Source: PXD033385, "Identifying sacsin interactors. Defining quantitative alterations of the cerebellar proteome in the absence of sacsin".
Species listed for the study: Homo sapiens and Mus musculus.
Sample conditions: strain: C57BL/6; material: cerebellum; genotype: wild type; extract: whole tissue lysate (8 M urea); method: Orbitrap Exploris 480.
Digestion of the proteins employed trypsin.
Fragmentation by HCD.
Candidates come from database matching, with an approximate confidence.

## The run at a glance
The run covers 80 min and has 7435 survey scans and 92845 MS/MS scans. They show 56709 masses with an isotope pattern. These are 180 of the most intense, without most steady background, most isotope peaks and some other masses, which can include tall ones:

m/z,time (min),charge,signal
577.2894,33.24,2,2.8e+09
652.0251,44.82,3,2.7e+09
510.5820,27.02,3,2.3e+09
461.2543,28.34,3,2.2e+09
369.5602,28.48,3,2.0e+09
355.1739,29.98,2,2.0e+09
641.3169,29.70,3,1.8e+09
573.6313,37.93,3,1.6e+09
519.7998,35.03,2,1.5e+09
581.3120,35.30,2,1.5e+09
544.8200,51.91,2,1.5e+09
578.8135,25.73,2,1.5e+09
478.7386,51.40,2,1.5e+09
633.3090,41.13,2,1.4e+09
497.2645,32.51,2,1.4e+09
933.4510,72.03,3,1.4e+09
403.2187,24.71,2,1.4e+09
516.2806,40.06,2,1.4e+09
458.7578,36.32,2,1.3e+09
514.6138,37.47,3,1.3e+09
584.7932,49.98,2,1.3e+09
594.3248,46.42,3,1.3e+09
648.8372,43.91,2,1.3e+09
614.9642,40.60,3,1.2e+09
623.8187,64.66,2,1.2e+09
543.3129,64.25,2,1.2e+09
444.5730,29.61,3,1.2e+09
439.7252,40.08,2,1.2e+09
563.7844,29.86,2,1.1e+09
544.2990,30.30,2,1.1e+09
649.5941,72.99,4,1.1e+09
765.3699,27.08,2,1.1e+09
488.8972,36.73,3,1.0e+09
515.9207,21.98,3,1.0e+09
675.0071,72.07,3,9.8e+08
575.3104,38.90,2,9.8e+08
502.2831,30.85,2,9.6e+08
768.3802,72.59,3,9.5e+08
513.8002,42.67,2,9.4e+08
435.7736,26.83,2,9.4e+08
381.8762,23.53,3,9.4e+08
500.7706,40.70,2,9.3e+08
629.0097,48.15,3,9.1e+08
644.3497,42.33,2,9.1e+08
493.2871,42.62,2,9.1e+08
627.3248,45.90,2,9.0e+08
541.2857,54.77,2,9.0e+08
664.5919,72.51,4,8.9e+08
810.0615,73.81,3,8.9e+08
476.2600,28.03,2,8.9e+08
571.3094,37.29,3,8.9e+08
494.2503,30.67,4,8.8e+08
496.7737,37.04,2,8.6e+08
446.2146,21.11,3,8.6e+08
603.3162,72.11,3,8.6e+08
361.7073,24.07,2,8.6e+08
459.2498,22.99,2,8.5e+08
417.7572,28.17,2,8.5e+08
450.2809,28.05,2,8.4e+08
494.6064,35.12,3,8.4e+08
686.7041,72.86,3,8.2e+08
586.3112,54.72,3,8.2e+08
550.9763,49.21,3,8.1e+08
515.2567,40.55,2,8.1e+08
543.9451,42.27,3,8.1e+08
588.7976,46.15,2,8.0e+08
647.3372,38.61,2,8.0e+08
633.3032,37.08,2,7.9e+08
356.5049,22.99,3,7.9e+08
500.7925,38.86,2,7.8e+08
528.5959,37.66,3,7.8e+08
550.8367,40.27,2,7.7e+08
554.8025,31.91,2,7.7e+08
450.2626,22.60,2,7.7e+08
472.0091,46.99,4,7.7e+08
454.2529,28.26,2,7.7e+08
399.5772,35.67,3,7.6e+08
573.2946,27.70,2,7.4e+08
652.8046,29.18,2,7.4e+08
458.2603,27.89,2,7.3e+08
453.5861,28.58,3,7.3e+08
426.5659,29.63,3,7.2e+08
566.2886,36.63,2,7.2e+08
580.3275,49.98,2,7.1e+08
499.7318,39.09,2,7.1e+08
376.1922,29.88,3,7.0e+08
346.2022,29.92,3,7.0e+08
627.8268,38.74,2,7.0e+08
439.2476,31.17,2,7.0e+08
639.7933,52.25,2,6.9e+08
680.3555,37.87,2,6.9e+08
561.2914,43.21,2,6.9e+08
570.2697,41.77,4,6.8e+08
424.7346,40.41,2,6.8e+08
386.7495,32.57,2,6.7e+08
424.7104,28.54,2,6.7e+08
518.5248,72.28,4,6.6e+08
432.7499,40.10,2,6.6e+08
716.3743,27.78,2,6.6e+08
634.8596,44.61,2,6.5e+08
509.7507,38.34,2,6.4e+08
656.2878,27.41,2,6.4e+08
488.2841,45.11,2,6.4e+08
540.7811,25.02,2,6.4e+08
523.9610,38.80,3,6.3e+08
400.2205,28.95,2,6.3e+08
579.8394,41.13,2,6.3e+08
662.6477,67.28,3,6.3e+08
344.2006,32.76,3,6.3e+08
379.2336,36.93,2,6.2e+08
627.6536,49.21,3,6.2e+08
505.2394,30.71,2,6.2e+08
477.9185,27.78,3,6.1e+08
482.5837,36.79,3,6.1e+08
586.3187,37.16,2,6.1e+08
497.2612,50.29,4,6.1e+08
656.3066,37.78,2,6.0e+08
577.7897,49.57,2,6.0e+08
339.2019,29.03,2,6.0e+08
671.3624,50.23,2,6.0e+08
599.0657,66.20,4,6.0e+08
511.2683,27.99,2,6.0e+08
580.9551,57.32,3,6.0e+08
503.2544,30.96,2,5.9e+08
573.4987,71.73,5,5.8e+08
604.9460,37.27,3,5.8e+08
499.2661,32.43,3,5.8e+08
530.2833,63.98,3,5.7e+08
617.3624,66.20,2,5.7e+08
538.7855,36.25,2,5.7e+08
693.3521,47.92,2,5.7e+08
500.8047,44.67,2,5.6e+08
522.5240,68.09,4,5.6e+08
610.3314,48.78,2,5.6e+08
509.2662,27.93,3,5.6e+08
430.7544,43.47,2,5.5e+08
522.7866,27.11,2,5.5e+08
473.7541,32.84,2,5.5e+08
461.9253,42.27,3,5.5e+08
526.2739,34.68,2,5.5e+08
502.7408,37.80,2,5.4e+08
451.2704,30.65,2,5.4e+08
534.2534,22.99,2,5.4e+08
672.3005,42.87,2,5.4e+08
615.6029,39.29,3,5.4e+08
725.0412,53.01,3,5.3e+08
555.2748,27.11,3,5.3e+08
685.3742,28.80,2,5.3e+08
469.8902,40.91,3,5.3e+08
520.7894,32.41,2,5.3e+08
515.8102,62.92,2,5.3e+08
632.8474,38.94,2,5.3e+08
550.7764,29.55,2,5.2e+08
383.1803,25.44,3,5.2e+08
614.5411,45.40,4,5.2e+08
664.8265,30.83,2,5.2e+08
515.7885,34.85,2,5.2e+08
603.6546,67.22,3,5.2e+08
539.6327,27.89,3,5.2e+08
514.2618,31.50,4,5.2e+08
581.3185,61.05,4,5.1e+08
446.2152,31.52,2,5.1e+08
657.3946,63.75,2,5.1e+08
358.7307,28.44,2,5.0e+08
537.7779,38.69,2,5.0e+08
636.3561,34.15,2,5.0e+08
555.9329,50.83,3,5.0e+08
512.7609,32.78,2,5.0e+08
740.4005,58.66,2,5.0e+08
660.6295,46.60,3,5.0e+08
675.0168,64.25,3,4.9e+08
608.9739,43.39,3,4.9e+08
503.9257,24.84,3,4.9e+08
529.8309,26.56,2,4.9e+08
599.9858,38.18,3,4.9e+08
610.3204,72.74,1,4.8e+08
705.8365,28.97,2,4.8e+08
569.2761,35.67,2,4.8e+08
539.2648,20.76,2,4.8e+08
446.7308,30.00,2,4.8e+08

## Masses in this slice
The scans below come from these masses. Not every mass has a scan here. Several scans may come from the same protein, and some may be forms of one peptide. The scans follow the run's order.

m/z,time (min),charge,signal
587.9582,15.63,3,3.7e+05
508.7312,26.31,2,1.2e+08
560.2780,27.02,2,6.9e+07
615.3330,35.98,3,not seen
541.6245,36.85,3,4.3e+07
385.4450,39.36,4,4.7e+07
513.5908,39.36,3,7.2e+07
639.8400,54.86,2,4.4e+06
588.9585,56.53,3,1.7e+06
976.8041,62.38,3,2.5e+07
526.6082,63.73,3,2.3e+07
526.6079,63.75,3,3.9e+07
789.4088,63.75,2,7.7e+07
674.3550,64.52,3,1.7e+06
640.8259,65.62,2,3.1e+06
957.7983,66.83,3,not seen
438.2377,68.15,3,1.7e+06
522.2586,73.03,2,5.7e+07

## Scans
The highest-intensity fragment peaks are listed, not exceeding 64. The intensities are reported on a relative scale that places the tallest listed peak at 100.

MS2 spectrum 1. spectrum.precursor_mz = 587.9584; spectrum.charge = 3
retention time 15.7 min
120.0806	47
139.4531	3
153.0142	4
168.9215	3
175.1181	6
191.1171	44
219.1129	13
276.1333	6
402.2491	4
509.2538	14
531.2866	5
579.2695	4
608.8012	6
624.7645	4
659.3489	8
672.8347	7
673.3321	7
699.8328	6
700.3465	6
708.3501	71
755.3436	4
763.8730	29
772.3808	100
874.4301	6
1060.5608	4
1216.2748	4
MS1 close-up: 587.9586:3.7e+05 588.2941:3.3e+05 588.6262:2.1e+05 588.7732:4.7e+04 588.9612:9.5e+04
ID: AFQAQRGESQQEVQR
Probability correct: 99%
Source protein: Nuclear mitotic apparatus protein 1 (Numa1, E9Q7G0)
Annotation:
120.0806	47 "F immonium"
139.4531	3 "?"
153.0142	4 "?"
168.9215	3 "?"
175.1181	6 "y1"
191.1171	44 "a2"
219.1129	13 "b2"
276.1333	6 "int. FQ"
402.2491	4 "y3"
509.2538	14 "?"
531.2866	5 "y4"
579.2695	4 "?"
608.8012	6 "y10(2+)"
624.7645	4 "?"
659.3489	8 "y5"
672.8347	7 "y11(2+)"
673.3321	7 "y11(2+) 13C"
699.8328	6 "y12-NH3(2+)"
700.3465	6 "?"
708.3501	71 "y12(2+)"
755.3436	4 "?"
763.8730	29 "y13-NH3(2+)"
772.3808	100 "y13(2+)"
874.4301	6 "y7"
1060.5608	4 "?"
1216.2748	4 "?"

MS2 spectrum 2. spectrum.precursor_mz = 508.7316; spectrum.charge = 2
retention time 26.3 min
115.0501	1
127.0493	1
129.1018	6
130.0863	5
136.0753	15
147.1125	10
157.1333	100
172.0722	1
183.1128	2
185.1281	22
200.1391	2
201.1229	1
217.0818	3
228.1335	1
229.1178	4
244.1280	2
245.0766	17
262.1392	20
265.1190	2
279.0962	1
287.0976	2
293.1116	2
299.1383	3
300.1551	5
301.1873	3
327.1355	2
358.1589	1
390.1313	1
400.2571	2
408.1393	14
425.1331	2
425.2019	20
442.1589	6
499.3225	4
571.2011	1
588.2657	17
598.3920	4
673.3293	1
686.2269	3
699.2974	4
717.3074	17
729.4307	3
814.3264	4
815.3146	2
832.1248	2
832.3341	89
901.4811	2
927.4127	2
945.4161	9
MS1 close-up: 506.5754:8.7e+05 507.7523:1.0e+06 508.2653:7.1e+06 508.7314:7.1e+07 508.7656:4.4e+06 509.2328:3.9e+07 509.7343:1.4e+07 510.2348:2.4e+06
ID: ALDEYYDK
Probability correct: 99%
Source protein: V-type proton ATPase catalytic subunit A (Atp6v1a, P50516)
Annotation:
115.0501	1 "?"
127.0493	1 "?"
129.1018	6 "y1-H2O"
130.0863	5 "y1-NH3"
136.0753	15 "Y immonium"
147.1125	10 "y1"
157.1333	100 "a2"
172.0722	1 "?"
183.1128	2 "?"
185.1281	22 "b2"
200.1391	2 "?"
201.1229	1 "int. LD-CO"
217.0818	3 "int. DE-CO"
228.1335	1 "?"
229.1178	4 "int. LD"
244.1280	2 "y2-H2O"
245.0766	17 "int. DE"
262.1392	20 "y2"
265.1190	2 "int. EY-CO"
279.0962	1 "int. YD"
287.0976	2 "?"
293.1116	2 "int. EY"
299.1383	3 "int. YY-CO"
300.1551	5 "b3"
301.1873	3 "?"
327.1355	2 "int. YY"
358.1589	1 "int. LDE"
390.1313	1 "int. DEY-H2O"
400.2571	2 "?"
408.1393	14 "int. DEY"
425.1331	2 "?"
425.2019	20 "y3"
442.1589	6 "int. YYD"
499.3225	4 "?"
571.2011	1 "int. DEYY"
588.2657	17 "y4"
598.3920	4 "?"
673.3293	1 "?"
686.2269	3 "?"
699.2974	4 "y5-H2O"
717.3074	17 "y5"
729.4307	3 "?"
814.3264	4 "y6-H2O"
815.3146	2 "y6-NH3"
832.1248	2 "?"
832.3341	89 "y6"
901.4811	2 "?"
927.4127	2 "y7-H2O"
945.4161	9 "y7"

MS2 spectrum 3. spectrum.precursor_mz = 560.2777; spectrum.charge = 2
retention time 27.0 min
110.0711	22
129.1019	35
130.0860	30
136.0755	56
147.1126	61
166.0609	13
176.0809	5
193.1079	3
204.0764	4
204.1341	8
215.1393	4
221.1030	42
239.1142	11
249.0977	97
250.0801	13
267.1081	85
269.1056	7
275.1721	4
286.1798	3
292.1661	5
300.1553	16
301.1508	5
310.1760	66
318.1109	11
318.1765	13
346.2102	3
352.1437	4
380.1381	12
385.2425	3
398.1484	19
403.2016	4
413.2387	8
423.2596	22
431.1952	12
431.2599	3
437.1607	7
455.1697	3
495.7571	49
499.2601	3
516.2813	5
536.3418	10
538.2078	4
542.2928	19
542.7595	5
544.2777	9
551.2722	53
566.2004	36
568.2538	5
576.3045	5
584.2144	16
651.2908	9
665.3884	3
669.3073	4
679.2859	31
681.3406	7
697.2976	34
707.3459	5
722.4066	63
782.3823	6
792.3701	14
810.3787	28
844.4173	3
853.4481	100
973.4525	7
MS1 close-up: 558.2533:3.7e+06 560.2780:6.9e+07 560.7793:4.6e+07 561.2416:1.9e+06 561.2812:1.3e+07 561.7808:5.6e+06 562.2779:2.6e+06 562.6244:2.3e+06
ID: EHMGEILYK
Probability correct: 99%
Source protein: V-type proton ATPase catalytic subunit A (Atp6v1a, P50516)
Annotation:
110.0711	22 "H immonium"
129.1019	35 "y1-H2O"
130.0860	30 "y1-NH3"
136.0755	56 "Y immonium"
147.1126	61 "y1"
166.0609	13 "?"
176.0809	5 "?"
193.1079	3 "?"
204.0764	4 "?"
204.1341	8 "?"
215.1393	4 "?"
221.1030	42 "?"
239.1142	11 "a2"
249.0977	97 "b2-H2O"
250.0801	13 "?"
267.1081	85 "b2"
269.1056	7 "int. HM"
275.1721	4 "?"
286.1798	3 "?"
292.1661	5 "y2-H2O"
300.1553	16 "int. GEI"
301.1508	5 "?"
310.1760	66 "y2"
318.1109	11 "int. MGE"
318.1765	13 "?"
346.2102	3 "?"
352.1437	4 "?"
380.1381	12 "b3-H2O"
385.2425	3 "?"
398.1484	19 "b3"
403.2016	4 "?"
413.2387	8 "int. GEIL"
423.2596	22 "y3"
431.1952	12 "int. MGEI"
431.2599	3 "?"
437.1607	7 "b4-H2O"
455.1697	3 "b4"
495.7571	49 "y8(2+)"
499.2601	3 "?"
516.2813	5 "?"
536.3418	10 "y4"
538.2078	4 "?"
542.2928	19 "?"
542.7595	5 "?"
544.2777	9 "?"
551.2722	53 "precursor-H2O(2+)"
566.2004	36 "b5-H2O"
568.2538	5 "?"
576.3045	5 "?"
584.2144	16 "b5"
651.2908	9 "?"
665.3884	3 "y5"
669.3073	4 "?"
679.2859	31 "b6-H2O"
681.3406	7 "?"
697.2976	34 "b6"
707.3459	5 "?"
722.4066	63 "y6"
782.3823	6 "a7"
792.3701	14 "b7-H2O"
810.3787	28 "b7"
844.4173	3 "?"
853.4481	100 "y7"
973.4525	7 "b8"

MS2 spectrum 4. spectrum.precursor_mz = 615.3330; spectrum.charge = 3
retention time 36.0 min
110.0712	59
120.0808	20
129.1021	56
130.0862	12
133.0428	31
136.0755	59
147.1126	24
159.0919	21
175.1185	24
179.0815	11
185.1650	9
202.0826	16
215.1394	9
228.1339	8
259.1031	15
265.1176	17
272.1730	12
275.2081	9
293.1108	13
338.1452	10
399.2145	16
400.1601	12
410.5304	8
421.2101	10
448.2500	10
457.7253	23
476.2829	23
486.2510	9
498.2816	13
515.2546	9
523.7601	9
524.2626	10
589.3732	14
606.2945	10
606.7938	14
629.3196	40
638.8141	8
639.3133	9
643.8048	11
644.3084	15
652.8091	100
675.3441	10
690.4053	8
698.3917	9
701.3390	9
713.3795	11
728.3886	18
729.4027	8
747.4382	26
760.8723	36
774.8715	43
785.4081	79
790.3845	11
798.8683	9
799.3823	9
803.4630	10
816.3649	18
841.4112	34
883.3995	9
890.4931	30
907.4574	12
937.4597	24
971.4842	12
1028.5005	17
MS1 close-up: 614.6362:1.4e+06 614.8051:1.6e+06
ID: QARLENELSTALQDKK
Probability correct: 90%
Source protein: Nuclear mitotic apparatus protein 1 (Numa1, E9Q7G0)
Annotation:
110.0712	59 "?"
120.0808	20 "?"
129.1021	56 "y1-H2O"
130.0862	12 "y1-NH3"
133.0428	31 "?"
136.0755	59 "?"
147.1126	24 "y1"
159.0919	21 "?"
175.1185	24 "?"
179.0815	11 "?"
185.1650	9 "?"
202.0826	16 "?"
215.1394	9 "?"
228.1339	8 "?"
259.1031	15 "?"
265.1176	17 "?"
272.1730	12 "?"
275.2081	9 "y2"
293.1108	13 "?"
338.1452	10 "?"
399.2145	16 "?"
400.1601	12 "?"
410.5304	8 "?"
421.2101	10 "b7(2+)"
448.2500	10 "?"
457.7253	23 "?"
476.2829	23 "?"
486.2510	9 "?"
498.2816	13 "?"
515.2546	9 "?"
523.7601	9 "?"
524.2626	10 "?"
589.3732	14 "?"
606.2945	10 "?"
606.7938	14 "?"
629.3196	40 "?"
638.8141	8 "?"
639.3133	9 "?"
643.8048	11 "?"
644.3084	15 "?"
652.8091	100 "?"
675.3441	10 "?"
690.4053	8 "?"
698.3917	9 "?"
701.3390	9 "?"
713.3795	11 "?"
728.3886	18 "?"
729.4027	8 "?"
747.4382	26 "?"
760.8723	36 "?"
774.8715	43 "?"
785.4081	79 "b14(2+)"
790.3845	11 "?"
798.8683	9 "?"
799.3823	9 "?"
803.4630	10 "y7"
816.3649	18 "?"
841.4112	34 "b7"
883.3995	9 "?"
890.4931	30 "y8"
907.4574	12 "?"
937.4597	24 "b8-NH3"
971.4842	12 "?"
1028.5005	17 "?"

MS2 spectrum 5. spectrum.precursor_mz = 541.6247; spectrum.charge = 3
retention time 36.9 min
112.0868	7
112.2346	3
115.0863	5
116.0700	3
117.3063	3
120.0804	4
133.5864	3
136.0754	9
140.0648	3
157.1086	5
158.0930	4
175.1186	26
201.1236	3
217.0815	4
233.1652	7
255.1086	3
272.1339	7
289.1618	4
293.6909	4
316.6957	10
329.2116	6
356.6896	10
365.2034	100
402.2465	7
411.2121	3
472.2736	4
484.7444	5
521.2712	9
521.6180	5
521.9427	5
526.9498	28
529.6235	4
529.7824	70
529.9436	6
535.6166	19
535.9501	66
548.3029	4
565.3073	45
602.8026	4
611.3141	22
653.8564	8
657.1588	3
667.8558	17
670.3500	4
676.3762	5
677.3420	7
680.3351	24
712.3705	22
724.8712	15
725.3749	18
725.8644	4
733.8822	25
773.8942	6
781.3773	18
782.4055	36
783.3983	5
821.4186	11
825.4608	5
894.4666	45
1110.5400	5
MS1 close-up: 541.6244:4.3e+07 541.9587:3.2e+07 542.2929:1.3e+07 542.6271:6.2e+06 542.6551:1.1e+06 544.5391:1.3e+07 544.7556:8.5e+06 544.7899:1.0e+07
ID: RLSRTDLTDYLNR
Probability correct: 99%
Source protein: Cytochrome b-c1 complex subunit 1, mitochondrial (Uqcrc1, Q9CZ13)
Annotation:
112.0868	7 "R-NH3 immonium"
112.2346	3 "?"
115.0863	5 "?"
116.0700	3 "?"
117.3063	3 "?"
120.0804	4 "?"
133.5864	3 "?"
136.0754	9 "Y immonium"
140.0648	3 "?"
157.1086	5 "y1-H2O"
158.0930	4 "y1-NH3"
175.1186	26 "y1"
201.1236	3 "int. LS"
217.0815	4 "int. TD"
233.1652	7 "?"
255.1086	3 "?"
272.1339	7 "y2-NH3"
289.1618	4 "y2"
293.6909	4 "?"
316.6957	10 "?"
329.2116	6 "?"
356.6896	10 "b6-NH3(2+)"
365.2034	100 "b6(2+)"
402.2465	7 "y3"
411.2121	3 "?"
472.2736	4 "b8(2+)"
484.7444	5 "?"
521.2712	9 "b9-NH3(2+)"
521.6180	5 "?"
521.9427	5 "?"
526.9498	28 "?"
529.6235	4 "?"
529.7824	70 "b9(2+)"
529.9436	6 "?"
535.6166	19 "precursor-H2O(3+)"
535.9501	66 "precursor-NH3(3+)"
548.3029	4 "?"
565.3073	45 "y4"
602.8026	4 "b10-NH3(2+)"
611.3141	22 "b10(2+)"
653.8564	8 "?"
657.1588	3 "?"
667.8558	17 "b11(2+)"
670.3500	4 "?"
676.3762	5 "?"
677.3420	7 "y11(2+)"
680.3351	24 "y5"
712.3705	22 "b6-NH3"
724.8712	15 "b12(2+)"
725.3749	18 "y12-NH3(2+)"
725.8644	4 "?"
733.8822	25 "y12(2+)"
773.8942	6 "?"
781.3773	18 "y6"
782.4055	36 "?"
783.3983	5 "?"
821.4186	11 "?"
825.4608	5 "b7-NH3"
894.4666	45 "y7"
1110.5400	5 "y9"

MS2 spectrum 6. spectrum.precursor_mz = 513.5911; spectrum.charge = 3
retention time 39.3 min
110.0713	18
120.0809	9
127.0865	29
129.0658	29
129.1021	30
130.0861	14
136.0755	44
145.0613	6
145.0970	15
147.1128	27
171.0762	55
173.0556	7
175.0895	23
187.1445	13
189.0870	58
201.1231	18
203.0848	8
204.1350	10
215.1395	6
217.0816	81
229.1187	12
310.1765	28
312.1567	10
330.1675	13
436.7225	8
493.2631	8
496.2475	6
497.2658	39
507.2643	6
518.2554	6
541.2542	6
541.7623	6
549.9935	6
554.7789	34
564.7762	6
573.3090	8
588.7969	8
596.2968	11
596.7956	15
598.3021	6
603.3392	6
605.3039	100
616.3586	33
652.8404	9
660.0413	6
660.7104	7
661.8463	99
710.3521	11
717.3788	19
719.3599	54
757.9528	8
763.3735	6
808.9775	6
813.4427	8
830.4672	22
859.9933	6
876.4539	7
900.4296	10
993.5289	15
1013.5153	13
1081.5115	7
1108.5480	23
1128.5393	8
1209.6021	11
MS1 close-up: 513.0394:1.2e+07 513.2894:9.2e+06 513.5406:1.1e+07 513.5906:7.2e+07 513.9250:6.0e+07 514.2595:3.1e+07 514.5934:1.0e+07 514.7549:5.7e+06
ID: TDLTDYLNRHYK
Probability correct: 99%
Source protein: Cytochrome b-c1 complex subunit 1, mitochondrial (Uqcrc1, Q9CZ13)
Annotation:
110.0713	18 "H immonium"
120.0809	9 "?"
127.0865	29 "?"
129.0658	29 "?"
129.1021	30 "y1-H2O"
130.0861	14 "y1-NH3"
136.0755	44 "Y immonium"
145.0613	6 "?"
145.0970	15 "?"
147.1128	27 "y1"
171.0762	55 "?"
173.0556	7 "?"
175.0895	23 "?"
187.1445	13 "int. LT-CO"
189.0870	58 "a2"
201.1231	18 "int. DL-CO"
203.0848	8 "?"
204.1350	10 "?"
215.1395	6 "int. LT"
217.0816	81 "b2"
229.1187	12 "int. DL"
310.1765	28 "y2"
312.1567	10 "b3-H2O"
330.1675	13 "b3"
436.7225	8 "?"
493.2631	8 "?"
496.2475	6 "?"
497.2658	39 "y7(2+)"
507.2643	6 "?"
518.2554	6 "?"
541.2542	6 "?"
541.7623	6 "?"
549.9935	6 "?"
554.7789	34 "y8(2+)"
564.7762	6 "?"
573.3090	8 "?"
588.7969	8 "?"
596.2968	11 "y9-H2O(2+)"
596.7956	15 "y9-NH3(2+)"
598.3021	6 "?"
603.3392	6 "y4"
605.3039	100 "y9(2+)"
616.3586	33 "?"
652.8404	9 "y10-H2O(2+)"
660.0413	6 "?"
660.7104	7 "?"
661.8463	99 "y10(2+)"
710.3521	11 "y11-H2O(2+)"
717.3788	19 "y5"
719.3599	54 "y11(2+)"
757.9528	8 "?"
763.3735	6 "?"
808.9775	6 "?"
813.4427	8 "y6-NH3"
830.4672	22 "y6"
859.9933	6 "?"
876.4539	7 "?"
900.4296	10 "?"
993.5289	15 "y7"
1013.5153	13 "?"
1081.5115	7 "?"
1108.5480	23 "y8"
1128.5393	8 "?"
1209.6021	11 "y9"

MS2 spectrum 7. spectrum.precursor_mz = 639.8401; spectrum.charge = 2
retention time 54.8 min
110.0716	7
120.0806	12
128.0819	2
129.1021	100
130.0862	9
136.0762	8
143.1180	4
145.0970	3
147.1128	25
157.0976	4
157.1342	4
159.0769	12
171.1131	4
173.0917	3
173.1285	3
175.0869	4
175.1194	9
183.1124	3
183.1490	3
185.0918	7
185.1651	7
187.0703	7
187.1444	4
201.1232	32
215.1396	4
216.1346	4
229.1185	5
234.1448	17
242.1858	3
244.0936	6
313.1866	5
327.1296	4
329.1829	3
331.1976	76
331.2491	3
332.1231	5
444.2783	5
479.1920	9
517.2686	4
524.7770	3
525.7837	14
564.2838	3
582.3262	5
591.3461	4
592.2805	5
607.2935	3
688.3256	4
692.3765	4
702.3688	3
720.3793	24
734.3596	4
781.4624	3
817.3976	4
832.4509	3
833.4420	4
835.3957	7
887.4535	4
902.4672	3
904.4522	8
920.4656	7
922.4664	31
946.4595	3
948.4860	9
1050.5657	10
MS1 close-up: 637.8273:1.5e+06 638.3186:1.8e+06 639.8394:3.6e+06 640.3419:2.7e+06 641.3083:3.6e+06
ID: DIKW(ox)EFIPSK
Probability correct: 75%
Runners-up: another sequence or form (prob. 25%)
Source protein: V-type proton ATPase catalytic subunit A (Atp6v1a, P50516), if the peptide is right
Annotation:
110.0716	7 "?"
120.0806	12 "F immonium"
128.0819	2 "?"
129.1021	100 "y1-H2O"
130.0862	9 "y1-NH3"
136.0762	8 "?"
143.1180	4 "?"
145.0970	3 "?"
147.1128	25 "y1"
157.0976	4 "int. PS-CO"
157.1342	4 "?"
159.0769	12 "?"
171.1131	4 "?"
173.0917	3 "?"
173.1285	3 "?"
175.0869	4 "?"
175.1194	9 "?"
183.1124	3 "?"
183.1490	3 "?"
185.0918	7 "int. PS"
185.1651	7 "?"
187.0703	7 "?"
187.1444	4 "?"
201.1232	32 "a2"
215.1396	4 "?"
216.1346	4 "y2-H2O"
229.1185	5 "b2"
234.1448	17 "y2"
242.1858	3 "int. IK"
244.0936	6 "?"
313.1866	5 "y3-H2O"
327.1296	4 "?"
329.1829	3 "?"
331.1976	76 "y3"
331.2491	3 "?"
332.1231	5 "int. W(ox)E"
444.2783	5 "y4"
479.1920	9 "int. W(ox)EF"
517.2686	4 "y8-NH3(2+)"
524.7770	3 "?"
525.7837	14 "y8(2+)"
564.2838	3 "?"
582.3262	5 "y9(2+)"
591.3461	4 "y5"
592.2805	5 "int. W(ox)EFI"
607.2935	3 "?"
688.3256	4 "b5"
692.3765	4 "?"
702.3688	3 "?"
720.3793	24 "?"
734.3596	4 "?"
781.4624	3 "?"
817.3976	4 "b6-H2O"
832.4509	3 "?"
833.4420	4 "?"
835.3957	7 "b6"
887.4535	4 "?"
902.4672	3 "?"
904.4522	8 "y7-H2O"
920.4656	7 "?"
922.4664	31 "y7"
946.4595	3 "?"
948.4860	9 "b7"
1050.5657	10 "y8"

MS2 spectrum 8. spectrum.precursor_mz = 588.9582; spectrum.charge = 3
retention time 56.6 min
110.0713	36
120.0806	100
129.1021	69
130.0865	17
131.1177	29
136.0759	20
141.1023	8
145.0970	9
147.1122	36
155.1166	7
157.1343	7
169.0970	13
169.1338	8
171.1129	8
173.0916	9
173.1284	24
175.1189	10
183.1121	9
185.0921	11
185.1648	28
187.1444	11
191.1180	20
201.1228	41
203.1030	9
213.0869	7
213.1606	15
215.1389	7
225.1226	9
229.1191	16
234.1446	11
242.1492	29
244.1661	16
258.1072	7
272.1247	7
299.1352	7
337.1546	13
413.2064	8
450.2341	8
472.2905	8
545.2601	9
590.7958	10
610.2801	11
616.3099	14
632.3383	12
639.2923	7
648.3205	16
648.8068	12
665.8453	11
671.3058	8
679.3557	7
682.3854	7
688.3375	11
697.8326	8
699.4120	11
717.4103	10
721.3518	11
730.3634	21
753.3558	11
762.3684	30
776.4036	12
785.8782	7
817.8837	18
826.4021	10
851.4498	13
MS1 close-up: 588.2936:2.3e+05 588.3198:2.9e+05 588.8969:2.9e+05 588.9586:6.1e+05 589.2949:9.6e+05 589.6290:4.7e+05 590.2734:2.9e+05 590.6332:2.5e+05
ID: IQEVDAQM(ox)LRDICSK
Probability correct: 99%
Source protein: Cytochrome b-c1 complex subunit 1, mitochondrial (Uqcrc1, Q9CZ13)
Annotation:
110.0713	36 "?"
120.0806	100 "?"
129.1021	69 "y1-H2O"
130.0865	17 "y1-NH3"
131.1177	29 "?"
136.0759	20 "?"
141.1023	8 "?"
145.0970	9 "?"
147.1122	36 "y1"
155.1166	7 "?"
157.1343	7 "?"
169.0970	13 "?"
169.1338	8 "?"
171.1129	8 "?"
173.0916	9 "?"
173.1284	24 "?"
175.1189	10 "?"
183.1121	9 "?"
185.0921	11 "?"
185.1648	28 "?"
187.1444	11 "?"
191.1180	20 "?"
201.1228	41 "?"
203.1030	9 "?"
213.0869	7 "?"
213.1606	15 "?"
215.1389	7 "?"
225.1226	9 "b2-NH3"
229.1191	16 "?"
234.1446	11 "y2"
242.1492	29 "b2"
244.1661	16 "?"
258.1072	7 "?"
272.1247	7 "?"
299.1352	7 "?"
337.1546	13 "y3"
413.2064	8 "?"
450.2341	8 "y4"
472.2905	8 "?"
545.2601	9 "?"
590.7958	10 "y10(2+)"
610.2801	11 "?"
616.3099	14 "y11-CH4SO(2+)"
632.3383	12 "?"
639.2923	7 "b6-NH3"
648.3205	16 "y11(2+)"
648.8068	12 "?"
665.8453	11 "y12-CH4SO(2+)"
671.3058	8 "?"
679.3557	7 "?"
682.3854	7 "?"
688.3375	11 "?"
697.8326	8 "y12(2+)"
699.4120	11 "?"
717.4103	10 "?"
721.3518	11 "y6"
730.3634	21 "y13-CH4SO(2+)"
753.3558	11 "y13-H2O(2+)"
762.3684	30 "y13(2+)"
776.4036	12 "?"
785.8782	7 "?"
817.8837	18 "y14-NH3(2+)"
826.4021	10 "y14(2+)"
851.4498	13 "?"

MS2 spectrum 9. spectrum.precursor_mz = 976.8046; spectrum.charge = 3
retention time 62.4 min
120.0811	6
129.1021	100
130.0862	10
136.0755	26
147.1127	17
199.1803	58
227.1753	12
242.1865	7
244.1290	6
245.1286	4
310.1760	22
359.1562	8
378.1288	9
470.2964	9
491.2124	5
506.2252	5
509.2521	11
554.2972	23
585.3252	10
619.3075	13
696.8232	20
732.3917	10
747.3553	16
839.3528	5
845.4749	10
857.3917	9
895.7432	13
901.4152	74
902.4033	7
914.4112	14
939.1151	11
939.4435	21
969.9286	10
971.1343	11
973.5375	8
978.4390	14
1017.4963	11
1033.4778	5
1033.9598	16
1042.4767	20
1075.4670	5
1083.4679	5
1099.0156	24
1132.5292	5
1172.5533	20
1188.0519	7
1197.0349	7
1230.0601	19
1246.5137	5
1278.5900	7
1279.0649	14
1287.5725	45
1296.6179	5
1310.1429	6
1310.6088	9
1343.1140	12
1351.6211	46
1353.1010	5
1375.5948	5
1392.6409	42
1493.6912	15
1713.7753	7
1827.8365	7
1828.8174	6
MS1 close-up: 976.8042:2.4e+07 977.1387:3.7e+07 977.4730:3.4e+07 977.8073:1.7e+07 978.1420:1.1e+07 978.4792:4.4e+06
ID: LIKDDFLQQNGYTPYDRFC(cam)PFYK
Probability correct: 99%
Source protein: V-type proton ATPase catalytic subunit A (Atp6v1a, P50516)
Annotation:
120.0811	6 "F immonium"
129.1021	100 "y1-H2O"
130.0862	10 "y1-NH3"
136.0755	26 "Y immonium"
147.1127	17 "y1"
199.1803	58 "a2"
227.1753	12 "b2"
242.1865	7 "int. IK"
244.1290	6 "int. KD"
245.1286	4 "int. PF"
310.1760	22 "y2"
359.1562	8 "int. KDD"
378.1288	9 "int. DDF"
470.2964	9 "b4"
491.2124	5 "int. DDFL"
506.2252	5 "int. KDDF"
509.2521	11 "y7(2+)"
554.2972	23 "y4"
585.3252	10 "b5"
619.3075	13 "?"
696.8232	20 "y10(2+)"
732.3917	10 "b6"
747.3553	16 "y11(2+)"
839.3528	5 "int. PYDRFC(cam)"
845.4749	10 "b7"
857.3917	9 "y13(2+)"
895.7432	13 "?"
901.4152	74 "y21(3+)"
902.4033	7 "?"
914.4112	14 "y14(2+)"
939.1151	11 "y22(3+)"
939.4435	21 "y22(3+) 13C"
969.9286	10 "y15-NH3(2+)"
971.1343	11 "precursor-NH3(3+)"
973.5375	8 "b8"
978.4390	14 "y15(2+)"
1017.4963	11 "y7"
1033.4778	5 "?"
1033.9598	16 "y16-NH3(2+)"
1042.4767	20 "y16(2+)"
1075.4670	5 "?"
1083.4679	5 "?"
1099.0156	24 "y17(2+)"
1132.5292	5 "y8"
1172.5533	20 "y18(2+)"
1188.0519	7 "b19(2+)"
1197.0349	7 "?"
1230.0601	19 "y19(2+)"
1246.5137	5 "?"
1278.5900	7 "?"
1279.0649	14 "y20-NH3(2+)"
1287.5725	45 "y20(2+)"
1296.6179	5 "?"
1310.1429	6 "?"
1310.6088	9 "?"
1343.1140	12 "y21-NH3(2+)"
1351.6211	46 "y21(2+)"
1353.1010	5 "?"
1375.5948	5 "?"
1392.6409	42 "y10"
1493.6912	15 "y11"
1713.7753	7 "y13"
1827.8365	7 "?"
1828.8174	6 "?"

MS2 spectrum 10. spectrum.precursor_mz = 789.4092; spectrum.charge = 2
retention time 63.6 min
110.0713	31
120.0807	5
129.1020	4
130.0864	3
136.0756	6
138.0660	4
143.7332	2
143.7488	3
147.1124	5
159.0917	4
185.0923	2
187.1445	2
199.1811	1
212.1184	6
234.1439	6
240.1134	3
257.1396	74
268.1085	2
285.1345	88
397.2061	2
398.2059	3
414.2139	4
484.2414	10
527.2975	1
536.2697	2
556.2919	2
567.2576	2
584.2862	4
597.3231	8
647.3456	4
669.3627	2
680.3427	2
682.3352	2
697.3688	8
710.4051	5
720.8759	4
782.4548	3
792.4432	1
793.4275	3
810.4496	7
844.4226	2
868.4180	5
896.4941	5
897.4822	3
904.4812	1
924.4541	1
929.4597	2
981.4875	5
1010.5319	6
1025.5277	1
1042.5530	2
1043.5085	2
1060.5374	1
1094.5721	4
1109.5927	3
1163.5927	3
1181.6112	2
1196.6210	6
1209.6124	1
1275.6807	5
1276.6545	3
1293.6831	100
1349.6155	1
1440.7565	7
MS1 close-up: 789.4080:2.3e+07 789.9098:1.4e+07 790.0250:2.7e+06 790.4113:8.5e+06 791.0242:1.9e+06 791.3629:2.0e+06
ID: HFPSVNWLISYSK
Probability correct: 99%
Source protein: V-type proton ATPase catalytic subunit A (Atp6v1a, P50516)
Annotation:
110.0713	31 "H immonium"
120.0807	5 "F immonium"
129.1020	4 "y1-H2O"
130.0864	3 "y1-NH3"
136.0756	6 "Y immonium"
138.0660	4 "?"
143.7332	2 "?"
143.7488	3 "?"
147.1124	5 "y1"
159.0917	4 "W immonium"
185.0923	2 "int. PS"
187.1445	2 "?"
199.1811	1 "?"
212.1184	6 "?"
234.1439	6 "y2"
240.1134	3 "?"
257.1396	74 "a2"
268.1085	2 "?"
285.1345	88 "b2"
397.2061	2 "y3"
398.2059	3 "int. PSVN"
414.2139	4 "int. NWL"
484.2414	10 "y4"
527.2975	1 "int. NWLI"
536.2697	2 "?"
556.2919	2 "?"
567.2576	2 "?"
584.2862	4 "int. PSVNW"
597.3231	8 "y5"
647.3456	4 "y11(2+)"
669.3627	2 "?"
680.3427	2 "?"
682.3352	2 "b6"
697.3688	8 "int. PSVNWL"
710.4051	5 "y6"
720.8759	4 "y12(2+)"
782.4548	3 "?"
792.4432	1 "?"
793.4275	3 "?"
810.4496	7 "?"
844.4226	2 "?"
868.4180	5 "b7"
896.4941	5 "y7"
897.4822	3 "?"
904.4812	1 "?"
924.4541	1 "?"
929.4597	2 "?"
981.4875	5 "b8"
1010.5319	6 "y8"
1025.5277	1 "?"
1042.5530	2 "?"
1043.5085	2 "?"
1060.5374	1 "?"
1094.5721	4 "b9"
1109.5927	3 "y9"
1163.5927	3 "b10-H2O"
1181.6112	2 "b10"
1196.6210	6 "y10"
1209.6124	1 "?"
1275.6807	5 "y11-H2O"
1276.6545	3 "y11-NH3"
1293.6831	100 "y11"
1349.6155	1 "?"
1440.7565	7 "y12"

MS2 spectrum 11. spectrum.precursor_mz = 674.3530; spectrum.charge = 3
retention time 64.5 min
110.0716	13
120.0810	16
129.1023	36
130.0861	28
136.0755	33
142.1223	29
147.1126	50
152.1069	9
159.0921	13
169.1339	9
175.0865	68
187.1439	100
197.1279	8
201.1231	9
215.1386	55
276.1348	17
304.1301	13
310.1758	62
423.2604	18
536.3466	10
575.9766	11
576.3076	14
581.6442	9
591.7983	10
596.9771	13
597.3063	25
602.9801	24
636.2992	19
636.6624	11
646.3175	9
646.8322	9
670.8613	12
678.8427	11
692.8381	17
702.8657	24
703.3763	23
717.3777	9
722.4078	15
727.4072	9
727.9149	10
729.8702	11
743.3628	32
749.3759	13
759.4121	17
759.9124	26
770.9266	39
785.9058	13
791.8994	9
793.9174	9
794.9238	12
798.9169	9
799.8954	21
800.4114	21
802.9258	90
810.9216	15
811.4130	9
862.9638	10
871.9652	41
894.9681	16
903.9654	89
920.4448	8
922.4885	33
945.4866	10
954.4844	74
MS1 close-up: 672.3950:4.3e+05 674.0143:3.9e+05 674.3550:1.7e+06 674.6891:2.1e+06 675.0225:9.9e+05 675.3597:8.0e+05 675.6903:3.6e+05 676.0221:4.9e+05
Against scan 3, this peptide measures about 901.50 Da heavier. The peaks in common include that scan's y1, y2, y3, y4 and y6.
ID: ITW(ox)SIIREHM(ox)GEILYK
Probability correct: 65%
Runners-up: ITW(ox)SIIREH(ox)MGEILYK (prob. 10%); another sequence or form (prob. 25%)
Source protein: V-type proton ATPase catalytic subunit A (Atp6v1a, P50516), if the peptide is right
Annotation for the leading candidate:
110.0716	13 "H immonium"
120.0810	16 "?"
129.1023	36 "y1-H2O"
130.0861	28 "y1-NH3"
136.0755	33 "Y immonium"
142.1223	29 "?"
147.1126	50 "y1"
152.1069	9 "?"
159.0921	13 "W immonium"
169.1339	9 "?"
175.0865	68 "?"
187.1439	100 "a2"
197.1279	8 "b2-H2O"
201.1231	9 "int. SI"
215.1386	55 "b2"
276.1348	17 "int. TW(ox)-CO"
304.1301	13 "int. TW(ox)"
310.1758	62 "y2"
423.2604	18 "y3"
536.3466	10 "y4"
575.9766	11 "?"
576.3076	14 "?"
581.6442	9 "?"
591.7983	10 "?"
596.9771	13 "?"
597.3063	25 "?"
602.9801	24 "y14(3+)"
636.2992	19 "?"
636.6624	11 "y15(3+)"
646.3175	9 "y10(2+)"
646.8322	9 "?"
670.8613	12 "?"
678.8427	11 "b11(2+)"
692.8381	17 "?"
702.8657	24 "y11(2+)"
703.3763	23 "?"
717.3777	9 "?"
722.4078	15 "y6"
727.4072	9 "y12-CH4SO(2+)"
727.9149	10 "y12-CH4SO(2+) 13C"
729.8702	11 "?"
743.3628	32 "b12(2+)"
749.3759	13 "?"
759.4121	17 "y12(2+)"
759.9124	26 "y12(2+) 13C"
770.9266	39 "y13-CH4SO(2+)"
785.9058	13 "?"
791.8994	9 "?"
793.9174	9 "y13-H2O(2+)"
794.9238	12 "?"
798.9169	9 "?"
799.8954	21 "b13(2+)"
800.4114	21 "?"
802.9258	90 "y13(2+)"
810.9216	15 "?"
811.4130	9 "?"
862.9638	10 "?"
871.9652	41 "y14-CH4SO(2+)"
894.9681	16 "y14-H2O(2+)"
903.9654	89 "y14(2+)"
920.4448	8 "?"
922.4885	33 "y15-CH4SO(2+)"
945.4866	10 "y15-H2O(2+)"
954.4844	74 "y15(2+)"

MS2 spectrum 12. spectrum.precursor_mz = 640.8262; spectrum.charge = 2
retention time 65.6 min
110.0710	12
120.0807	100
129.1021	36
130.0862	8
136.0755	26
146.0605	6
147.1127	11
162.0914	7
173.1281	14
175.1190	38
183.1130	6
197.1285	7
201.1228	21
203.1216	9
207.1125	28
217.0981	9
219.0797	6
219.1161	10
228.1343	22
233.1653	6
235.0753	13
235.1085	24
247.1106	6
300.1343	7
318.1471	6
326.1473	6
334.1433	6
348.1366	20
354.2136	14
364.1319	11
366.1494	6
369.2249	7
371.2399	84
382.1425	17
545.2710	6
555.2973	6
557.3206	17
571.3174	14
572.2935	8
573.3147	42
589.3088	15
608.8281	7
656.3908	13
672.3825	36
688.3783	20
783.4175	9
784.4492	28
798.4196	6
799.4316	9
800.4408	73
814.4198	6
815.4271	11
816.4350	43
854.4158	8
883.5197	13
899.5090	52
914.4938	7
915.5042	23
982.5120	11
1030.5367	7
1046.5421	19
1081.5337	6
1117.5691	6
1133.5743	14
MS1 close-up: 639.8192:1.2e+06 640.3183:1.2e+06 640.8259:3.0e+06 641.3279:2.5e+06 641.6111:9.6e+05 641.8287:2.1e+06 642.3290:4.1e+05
ID: FSM(ox)VQVW(ox)PVR
Probability correct: 75%
Runners-up: another sequence or form (prob. 25%)
Source protein: V-type proton ATPase catalytic subunit A (Atp6v1a, P50516), if the peptide is right
Annotation:
110.0710	12 "?"
120.0807	100 "F immonium"
129.1021	36 "?"
130.0862	8 "?"
136.0755	26 "?"
146.0605	6 "?"
147.1127	11 "?"
162.0914	7 "?"
173.1281	14 "?"
175.1190	38 "y1"
183.1130	6 "?"
197.1285	7 "int. PV"
201.1228	21 "?"
203.1216	9 "?"
207.1125	28 "a2"
217.0981	9 "b2-H2O"
219.0797	6 "?"
219.1161	10 "int. M(ox)V-CO"
228.1343	22 "int. VQ"
233.1653	6 "?"
235.0753	13 "int. SM(ox)"
235.1085	24 "b2"
247.1106	6 "int. M(ox)V"
300.1343	7 "int. W(ox)P"
318.1471	6 "b3-CH4SO"
326.1473	6 "?"
334.1433	6 "int. SM(ox)V"
348.1366	20 "?"
354.2136	14 "y3-NH3"
364.1319	11 "b3-H2O"
366.1494	6 "?"
369.2249	7 "?"
371.2399	84 "y3"
382.1425	17 "b3"
545.2710	6 "b5-CH4SO"
555.2973	6 "?"
557.3206	17 "?"
571.3174	14 "?"
572.2935	8 "?"
573.3147	42 "y4"
589.3088	15 "?"
608.8281	7 "precursor-CH4SO(2+)"
656.3908	13 "?"
672.3825	36 "y5"
688.3783	20 "?"
783.4175	9 "y6-NH3"
784.4492	28 "?"
798.4196	6 "?"
799.4316	9 "?"
800.4408	73 "y6"
814.4198	6 "?"
815.4271	11 "?"
816.4350	43 "?"
854.4158	8 "?"
883.5197	13 "?"
899.5090	52 "y7"
914.4938	7 "?"
915.5042	23 "?"
982.5120	11 "?"
1030.5367	7 "?"
1046.5421	19 "y8"
1081.5337	6 "?"
1117.5691	6 "?"
1133.5743	14 "y9"

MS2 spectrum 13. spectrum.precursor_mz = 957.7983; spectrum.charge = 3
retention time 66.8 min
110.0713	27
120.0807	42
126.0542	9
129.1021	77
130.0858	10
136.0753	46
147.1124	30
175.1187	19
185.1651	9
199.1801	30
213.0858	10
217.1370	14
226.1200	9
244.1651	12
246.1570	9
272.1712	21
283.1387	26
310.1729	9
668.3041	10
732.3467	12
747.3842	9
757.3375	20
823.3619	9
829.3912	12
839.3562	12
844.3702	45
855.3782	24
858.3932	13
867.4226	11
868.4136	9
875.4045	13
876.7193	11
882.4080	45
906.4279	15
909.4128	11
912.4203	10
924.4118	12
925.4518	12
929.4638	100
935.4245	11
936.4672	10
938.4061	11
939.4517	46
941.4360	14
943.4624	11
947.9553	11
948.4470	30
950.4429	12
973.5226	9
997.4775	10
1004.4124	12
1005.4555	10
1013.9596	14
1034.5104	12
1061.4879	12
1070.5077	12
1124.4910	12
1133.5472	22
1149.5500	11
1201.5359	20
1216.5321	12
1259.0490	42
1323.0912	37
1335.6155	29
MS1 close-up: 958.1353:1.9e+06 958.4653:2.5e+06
Against scan 9, the neutral mass is about 57.02 Da lighter. Recurring here: scan 9's b8, y1 and y2. Moved by the same mass, divided by the ion's charge: that scan's y10 to 1335.6155, y10(2+) to 668.3041, y16(2+) to 1013.9596, y17(2+) to 1070.5077, y19(2+) to 1201.5359.
ID: LIKDDFLQQNGYTPYDRFCPFYK
Probability correct: 90%
Source protein: V-type proton ATPase catalytic subunit A (Atp6v1a, P50516)
Annotation:
110.0713	27 "?"
120.0807	42 "F immonium"
126.0542	9 "?"
129.1021	77 "y1-H2O"
130.0858	10 "y1-NH3"
136.0753	46 "Y immonium"
147.1124	30 "y1"
175.1187	19 "?"
185.1651	9 "?"
199.1801	30 "a2"
213.0858	10 "?"
217.1370	14 "?"
226.1200	9 "?"
244.1651	12 "?"
246.1570	9 "?"
272.1712	21 "?"
283.1387	26 "?"
310.1729	9 "y2"
668.3041	10 "y10(2+)"
732.3467	12 "?"
747.3842	9 "?"
757.3375	20 "?"
823.3619	9 "?"
829.3912	12 "?"
839.3562	12 "?"
844.3702	45 "?"
855.3782	24 "?"
858.3932	13 "?"
867.4226	11 "?"
868.4136	9 "?"
875.4045	13 "?"
876.7193	11 "?"
882.4080	45 "?"
906.4279	15 "?"
909.4128	11 "?"
912.4203	10 "?"
924.4118	12 "?"
925.4518	12 "?"
929.4638	100 "?"
935.4245	11 "?"
936.4672	10 "?"
938.4061	11 "?"
939.4517	46 "?"
941.4360	14 "?"
943.4624	11 "y7-NH3"
947.9553	11 "b16-NH3(2+)"
948.4470	30 "?"
950.4429	12 "?"
973.5226	9 "b8"
997.4775	10 "?"
1004.4124	12 "?"
1005.4555	10 "y16-NH3(2+)"
1013.9596	14 "y16(2+)"
1034.5104	12 "b17(2+)"
1061.4879	12 "y17-H2O(2+)"
1070.5077	12 "y17(2+)"
1124.4910	12 "?"
1133.5472	22 "?"
1149.5500	11 "?"
1201.5359	20 "y19(2+)"
1216.5321	12 "?"
1259.0490	42 "y20(2+)"
1323.0912	37 "y21(2+)"
1335.6155	29 "y10"

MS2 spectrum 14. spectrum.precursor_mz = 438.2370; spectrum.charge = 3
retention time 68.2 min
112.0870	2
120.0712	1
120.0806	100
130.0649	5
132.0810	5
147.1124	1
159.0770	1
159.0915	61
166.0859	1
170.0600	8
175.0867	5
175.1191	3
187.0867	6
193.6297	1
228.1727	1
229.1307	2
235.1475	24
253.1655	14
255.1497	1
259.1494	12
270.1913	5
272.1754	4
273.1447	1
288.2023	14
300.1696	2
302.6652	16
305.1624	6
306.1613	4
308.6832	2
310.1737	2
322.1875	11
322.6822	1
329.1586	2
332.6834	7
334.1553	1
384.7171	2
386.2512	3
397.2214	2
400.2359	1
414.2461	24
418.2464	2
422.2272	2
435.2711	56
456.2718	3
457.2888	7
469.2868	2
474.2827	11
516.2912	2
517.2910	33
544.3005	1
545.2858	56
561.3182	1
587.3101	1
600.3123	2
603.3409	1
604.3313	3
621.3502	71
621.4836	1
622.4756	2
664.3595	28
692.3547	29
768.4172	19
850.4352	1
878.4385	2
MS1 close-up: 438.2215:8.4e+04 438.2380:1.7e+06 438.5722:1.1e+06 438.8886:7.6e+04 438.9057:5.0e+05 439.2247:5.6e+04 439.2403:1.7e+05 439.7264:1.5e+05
ID: IRSGMFWLRF
Probability correct: 99%
Source protein: Cytochrome b-c1 complex subunit 1, mitochondrial (Uqcrc1, Q9CZ13)
Annotation:
112.0870	2 "R-NH3 immonium"
120.0712	1 "?"
120.0806	100 "F immonium"
130.0649	5 "?"
132.0810	5 "?"
147.1124	1 "?"
159.0770	1 "?"
159.0915	61 "W immonium"
166.0859	1 "y1"
170.0600	8 "?"
175.0867	5 "?"
175.1191	3 "?"
187.0867	6 "?"
193.6297	1 "?"
228.1727	1 "?"
229.1307	2 "?"
235.1475	24 "?"
253.1655	14 "b2-NH3"
255.1497	1 "?"
259.1494	12 "?"
270.1913	5 "b2"
272.1754	4 "int. WL-CO"
273.1447	1 "b5(2+)"
288.2023	14 "?"
300.1696	2 "int. WL"
302.6652	16 "y4-NH3(2+)"
305.1624	6 "y2-NH3"
306.1613	4 "int. FW-CO"
308.6832	2 "?"
310.1737	2 "?"
322.1875	11 "y2"
322.6822	1 "?"
329.1586	2 "?"
332.6834	7 "?"
334.1553	1 "int. FW"
384.7171	2 "y5(2+)"
386.2512	3 "a4"
397.2214	2 "b4-NH3"
400.2359	1 "?"
414.2461	24 "b4"
418.2464	2 "y3-NH3"
422.2272	2 "?"
435.2711	56 "y3"
456.2718	3 "int. WLR"
457.2888	7 "?"
469.2868	2 "?"
474.2827	11 "?"
516.2912	2 "?"
517.2910	33 "a5"
544.3005	1 "?"
545.2858	56 "b5"
561.3182	1 "?"
587.3101	1 "?"
600.3123	2 "y9(2+)"
603.3409	1 "y4-H2O"
604.3313	3 "?"
621.3502	71 "y4"
621.4836	1 "?"
622.4756	2 "?"
664.3595	28 "a6"
692.3547	29 "b6"
768.4172	19 "y5"
850.4352	1 "a7"
878.4385	2 "b7"

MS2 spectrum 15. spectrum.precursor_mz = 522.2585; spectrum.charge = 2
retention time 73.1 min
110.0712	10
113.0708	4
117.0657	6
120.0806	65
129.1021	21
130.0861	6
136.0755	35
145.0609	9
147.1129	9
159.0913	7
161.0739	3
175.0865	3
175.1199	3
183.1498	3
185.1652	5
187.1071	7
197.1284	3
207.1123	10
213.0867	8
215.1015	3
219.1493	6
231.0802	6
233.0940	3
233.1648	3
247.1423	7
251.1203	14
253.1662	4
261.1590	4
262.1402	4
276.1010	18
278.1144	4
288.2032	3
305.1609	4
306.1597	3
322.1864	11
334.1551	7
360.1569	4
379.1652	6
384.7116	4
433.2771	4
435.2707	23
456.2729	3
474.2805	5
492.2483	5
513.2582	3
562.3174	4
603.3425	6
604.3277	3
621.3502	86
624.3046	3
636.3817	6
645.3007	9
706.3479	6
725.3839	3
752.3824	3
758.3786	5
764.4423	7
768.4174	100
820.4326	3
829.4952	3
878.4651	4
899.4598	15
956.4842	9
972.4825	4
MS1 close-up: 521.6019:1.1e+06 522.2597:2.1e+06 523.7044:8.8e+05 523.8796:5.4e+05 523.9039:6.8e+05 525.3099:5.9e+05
Compared with scan 14, the neutral mass is about 269.19 Da lighter. Recurring here: that scan's y2, y3, y4, y5 and y5(2+). Shifted by that mass: that scan's b4 to 145.0609 (b2 here), b5 to 276.1010 (b3 here).
ID: SGMFWLRF
Probability correct: 99%
Source protein: Cytochrome b-c1 complex subunit 1, mitochondrial (Uqcrc1, Q9CZ13)
Annotation:
110.0712	10 "?"
113.0708	4 "?"
117.0657	6 "a2"
120.0806	65 "F immonium"
129.1021	21 "?"
130.0861	6 "?"
136.0755	35 "?"
145.0609	9 "b2"
147.1129	9 "?"
159.0913	7 "W immonium"
161.0739	3 "?"
175.0865	3 "?"
175.1199	3 "?"
183.1498	3 "?"
185.1652	5 "?"
187.1071	7 "?"
197.1284	3 "?"
207.1123	10 "?"
213.0867	8 "?"
215.1015	3 "?"
219.1493	6 "?"
231.0802	6 "?"
233.0940	3 "?"
233.1648	3 "?"
247.1423	7 "?"
251.1203	14 "?"
253.1662	4 "?"
261.1590	4 "?"
262.1402	4 "?"
276.1010	18 "b3"
278.1144	4 "?"
288.2032	3 "?"
305.1609	4 "y2-NH3"
306.1597	3 "int. FW-CO"
322.1864	11 "y2"
334.1551	7 "int. FW"
360.1569	4 "?"
379.1652	6 "?"
384.7116	4 "y5(2+)"
433.2771	4 "?"
435.2707	23 "y3"
456.2729	3 "int. WLR"
474.2805	5 "?"
492.2483	5 "?"
513.2582	3 "precursor-H2O(2+)"
562.3174	4 "?"
603.3425	6 "y4-H2O"
604.3277	3 "y4-NH3"
621.3502	86 "y4"
624.3046	3 "?"
636.3817	6 "?"
645.3007	9 "?"
706.3479	6 "?"
725.3839	3 "?"
752.3824	3 "?"
758.3786	5 "?"
764.4423	7 "?"
768.4174	100 "y5"
820.4326	3 "?"
829.4952	3 "?"
878.4651	4 "?"
899.4598	15 "y6"
956.4842	9 "y7"
972.4825	4 "?"

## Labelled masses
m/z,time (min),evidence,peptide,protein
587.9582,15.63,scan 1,AFQAQRGESQQEVQR,Numa1
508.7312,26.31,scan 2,ALDEYYDK,Atp6v1a
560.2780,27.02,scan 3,EHMGEILYK,Atp6v1a
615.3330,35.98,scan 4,QARLENELSTALQDKK,Numa1
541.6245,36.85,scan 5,RLSRTDLTDYLNR,Uqcrc1
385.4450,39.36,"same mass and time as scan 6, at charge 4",TDLTDYLNRHYK,Uqcrc1
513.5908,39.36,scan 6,TDLTDYLNRHYK,Uqcrc1
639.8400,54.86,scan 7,DIKW(ox)EFIPSK (uncertain),"Atp6v1a, if the peptide is right"
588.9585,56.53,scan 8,IQEVDAQM(ox)LRDICSK,Uqcrc1
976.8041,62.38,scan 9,LIKDDFLQQNGYTPYDRFC(cam)PFYK,Atp6v1a
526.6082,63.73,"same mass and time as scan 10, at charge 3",HFPSVNWLISYSK,Atp6v1a
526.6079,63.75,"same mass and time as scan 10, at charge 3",HFPSVNWLISYSK,Atp6v1a
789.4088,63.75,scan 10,HFPSVNWLISYSK,Atp6v1a
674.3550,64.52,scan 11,ITW(ox)SIIREHM(ox)GEILYK (uncertain),"Atp6v1a, if the peptide is right"
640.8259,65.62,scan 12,FSM(ox)VQVW(ox)PVR (uncertain),"Atp6v1a, if the peptide is right"
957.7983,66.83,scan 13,LIKDDFLQQNGYTPYDRFCPFYK,Atp6v1a
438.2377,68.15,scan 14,IRSGMFWLRF,Uqcrc1
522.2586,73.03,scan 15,SGMFWLRF,Uqcrc1

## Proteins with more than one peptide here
- Scans 1 and 4: 2 peptides of Nuclear mitotic apparatus protein 1 (Numa1, E9Q7G0). These scans cover residues 357-372 and 1556-1570 of its 2094 residues.
- Scans 2, 3, 9, 10 and 13: 4 peptides of V-type proton ATPase catalytic subunit A (Atp6v1a, P50516). These scans cover residues 444-456, 460-467, 514-536 and 572-580 of its 617 residues. Scans 7, 11 and 12 may belong here too.
- Scans 5, 6, 8, 14 and 15: 5 peptides of Cytochrome b-c1 complex subunit 1, mitochondrial (Uqcrc1, Q9CZ13). These scans cover residues 210-225, 433-447 and 471-480 of its 480 residues.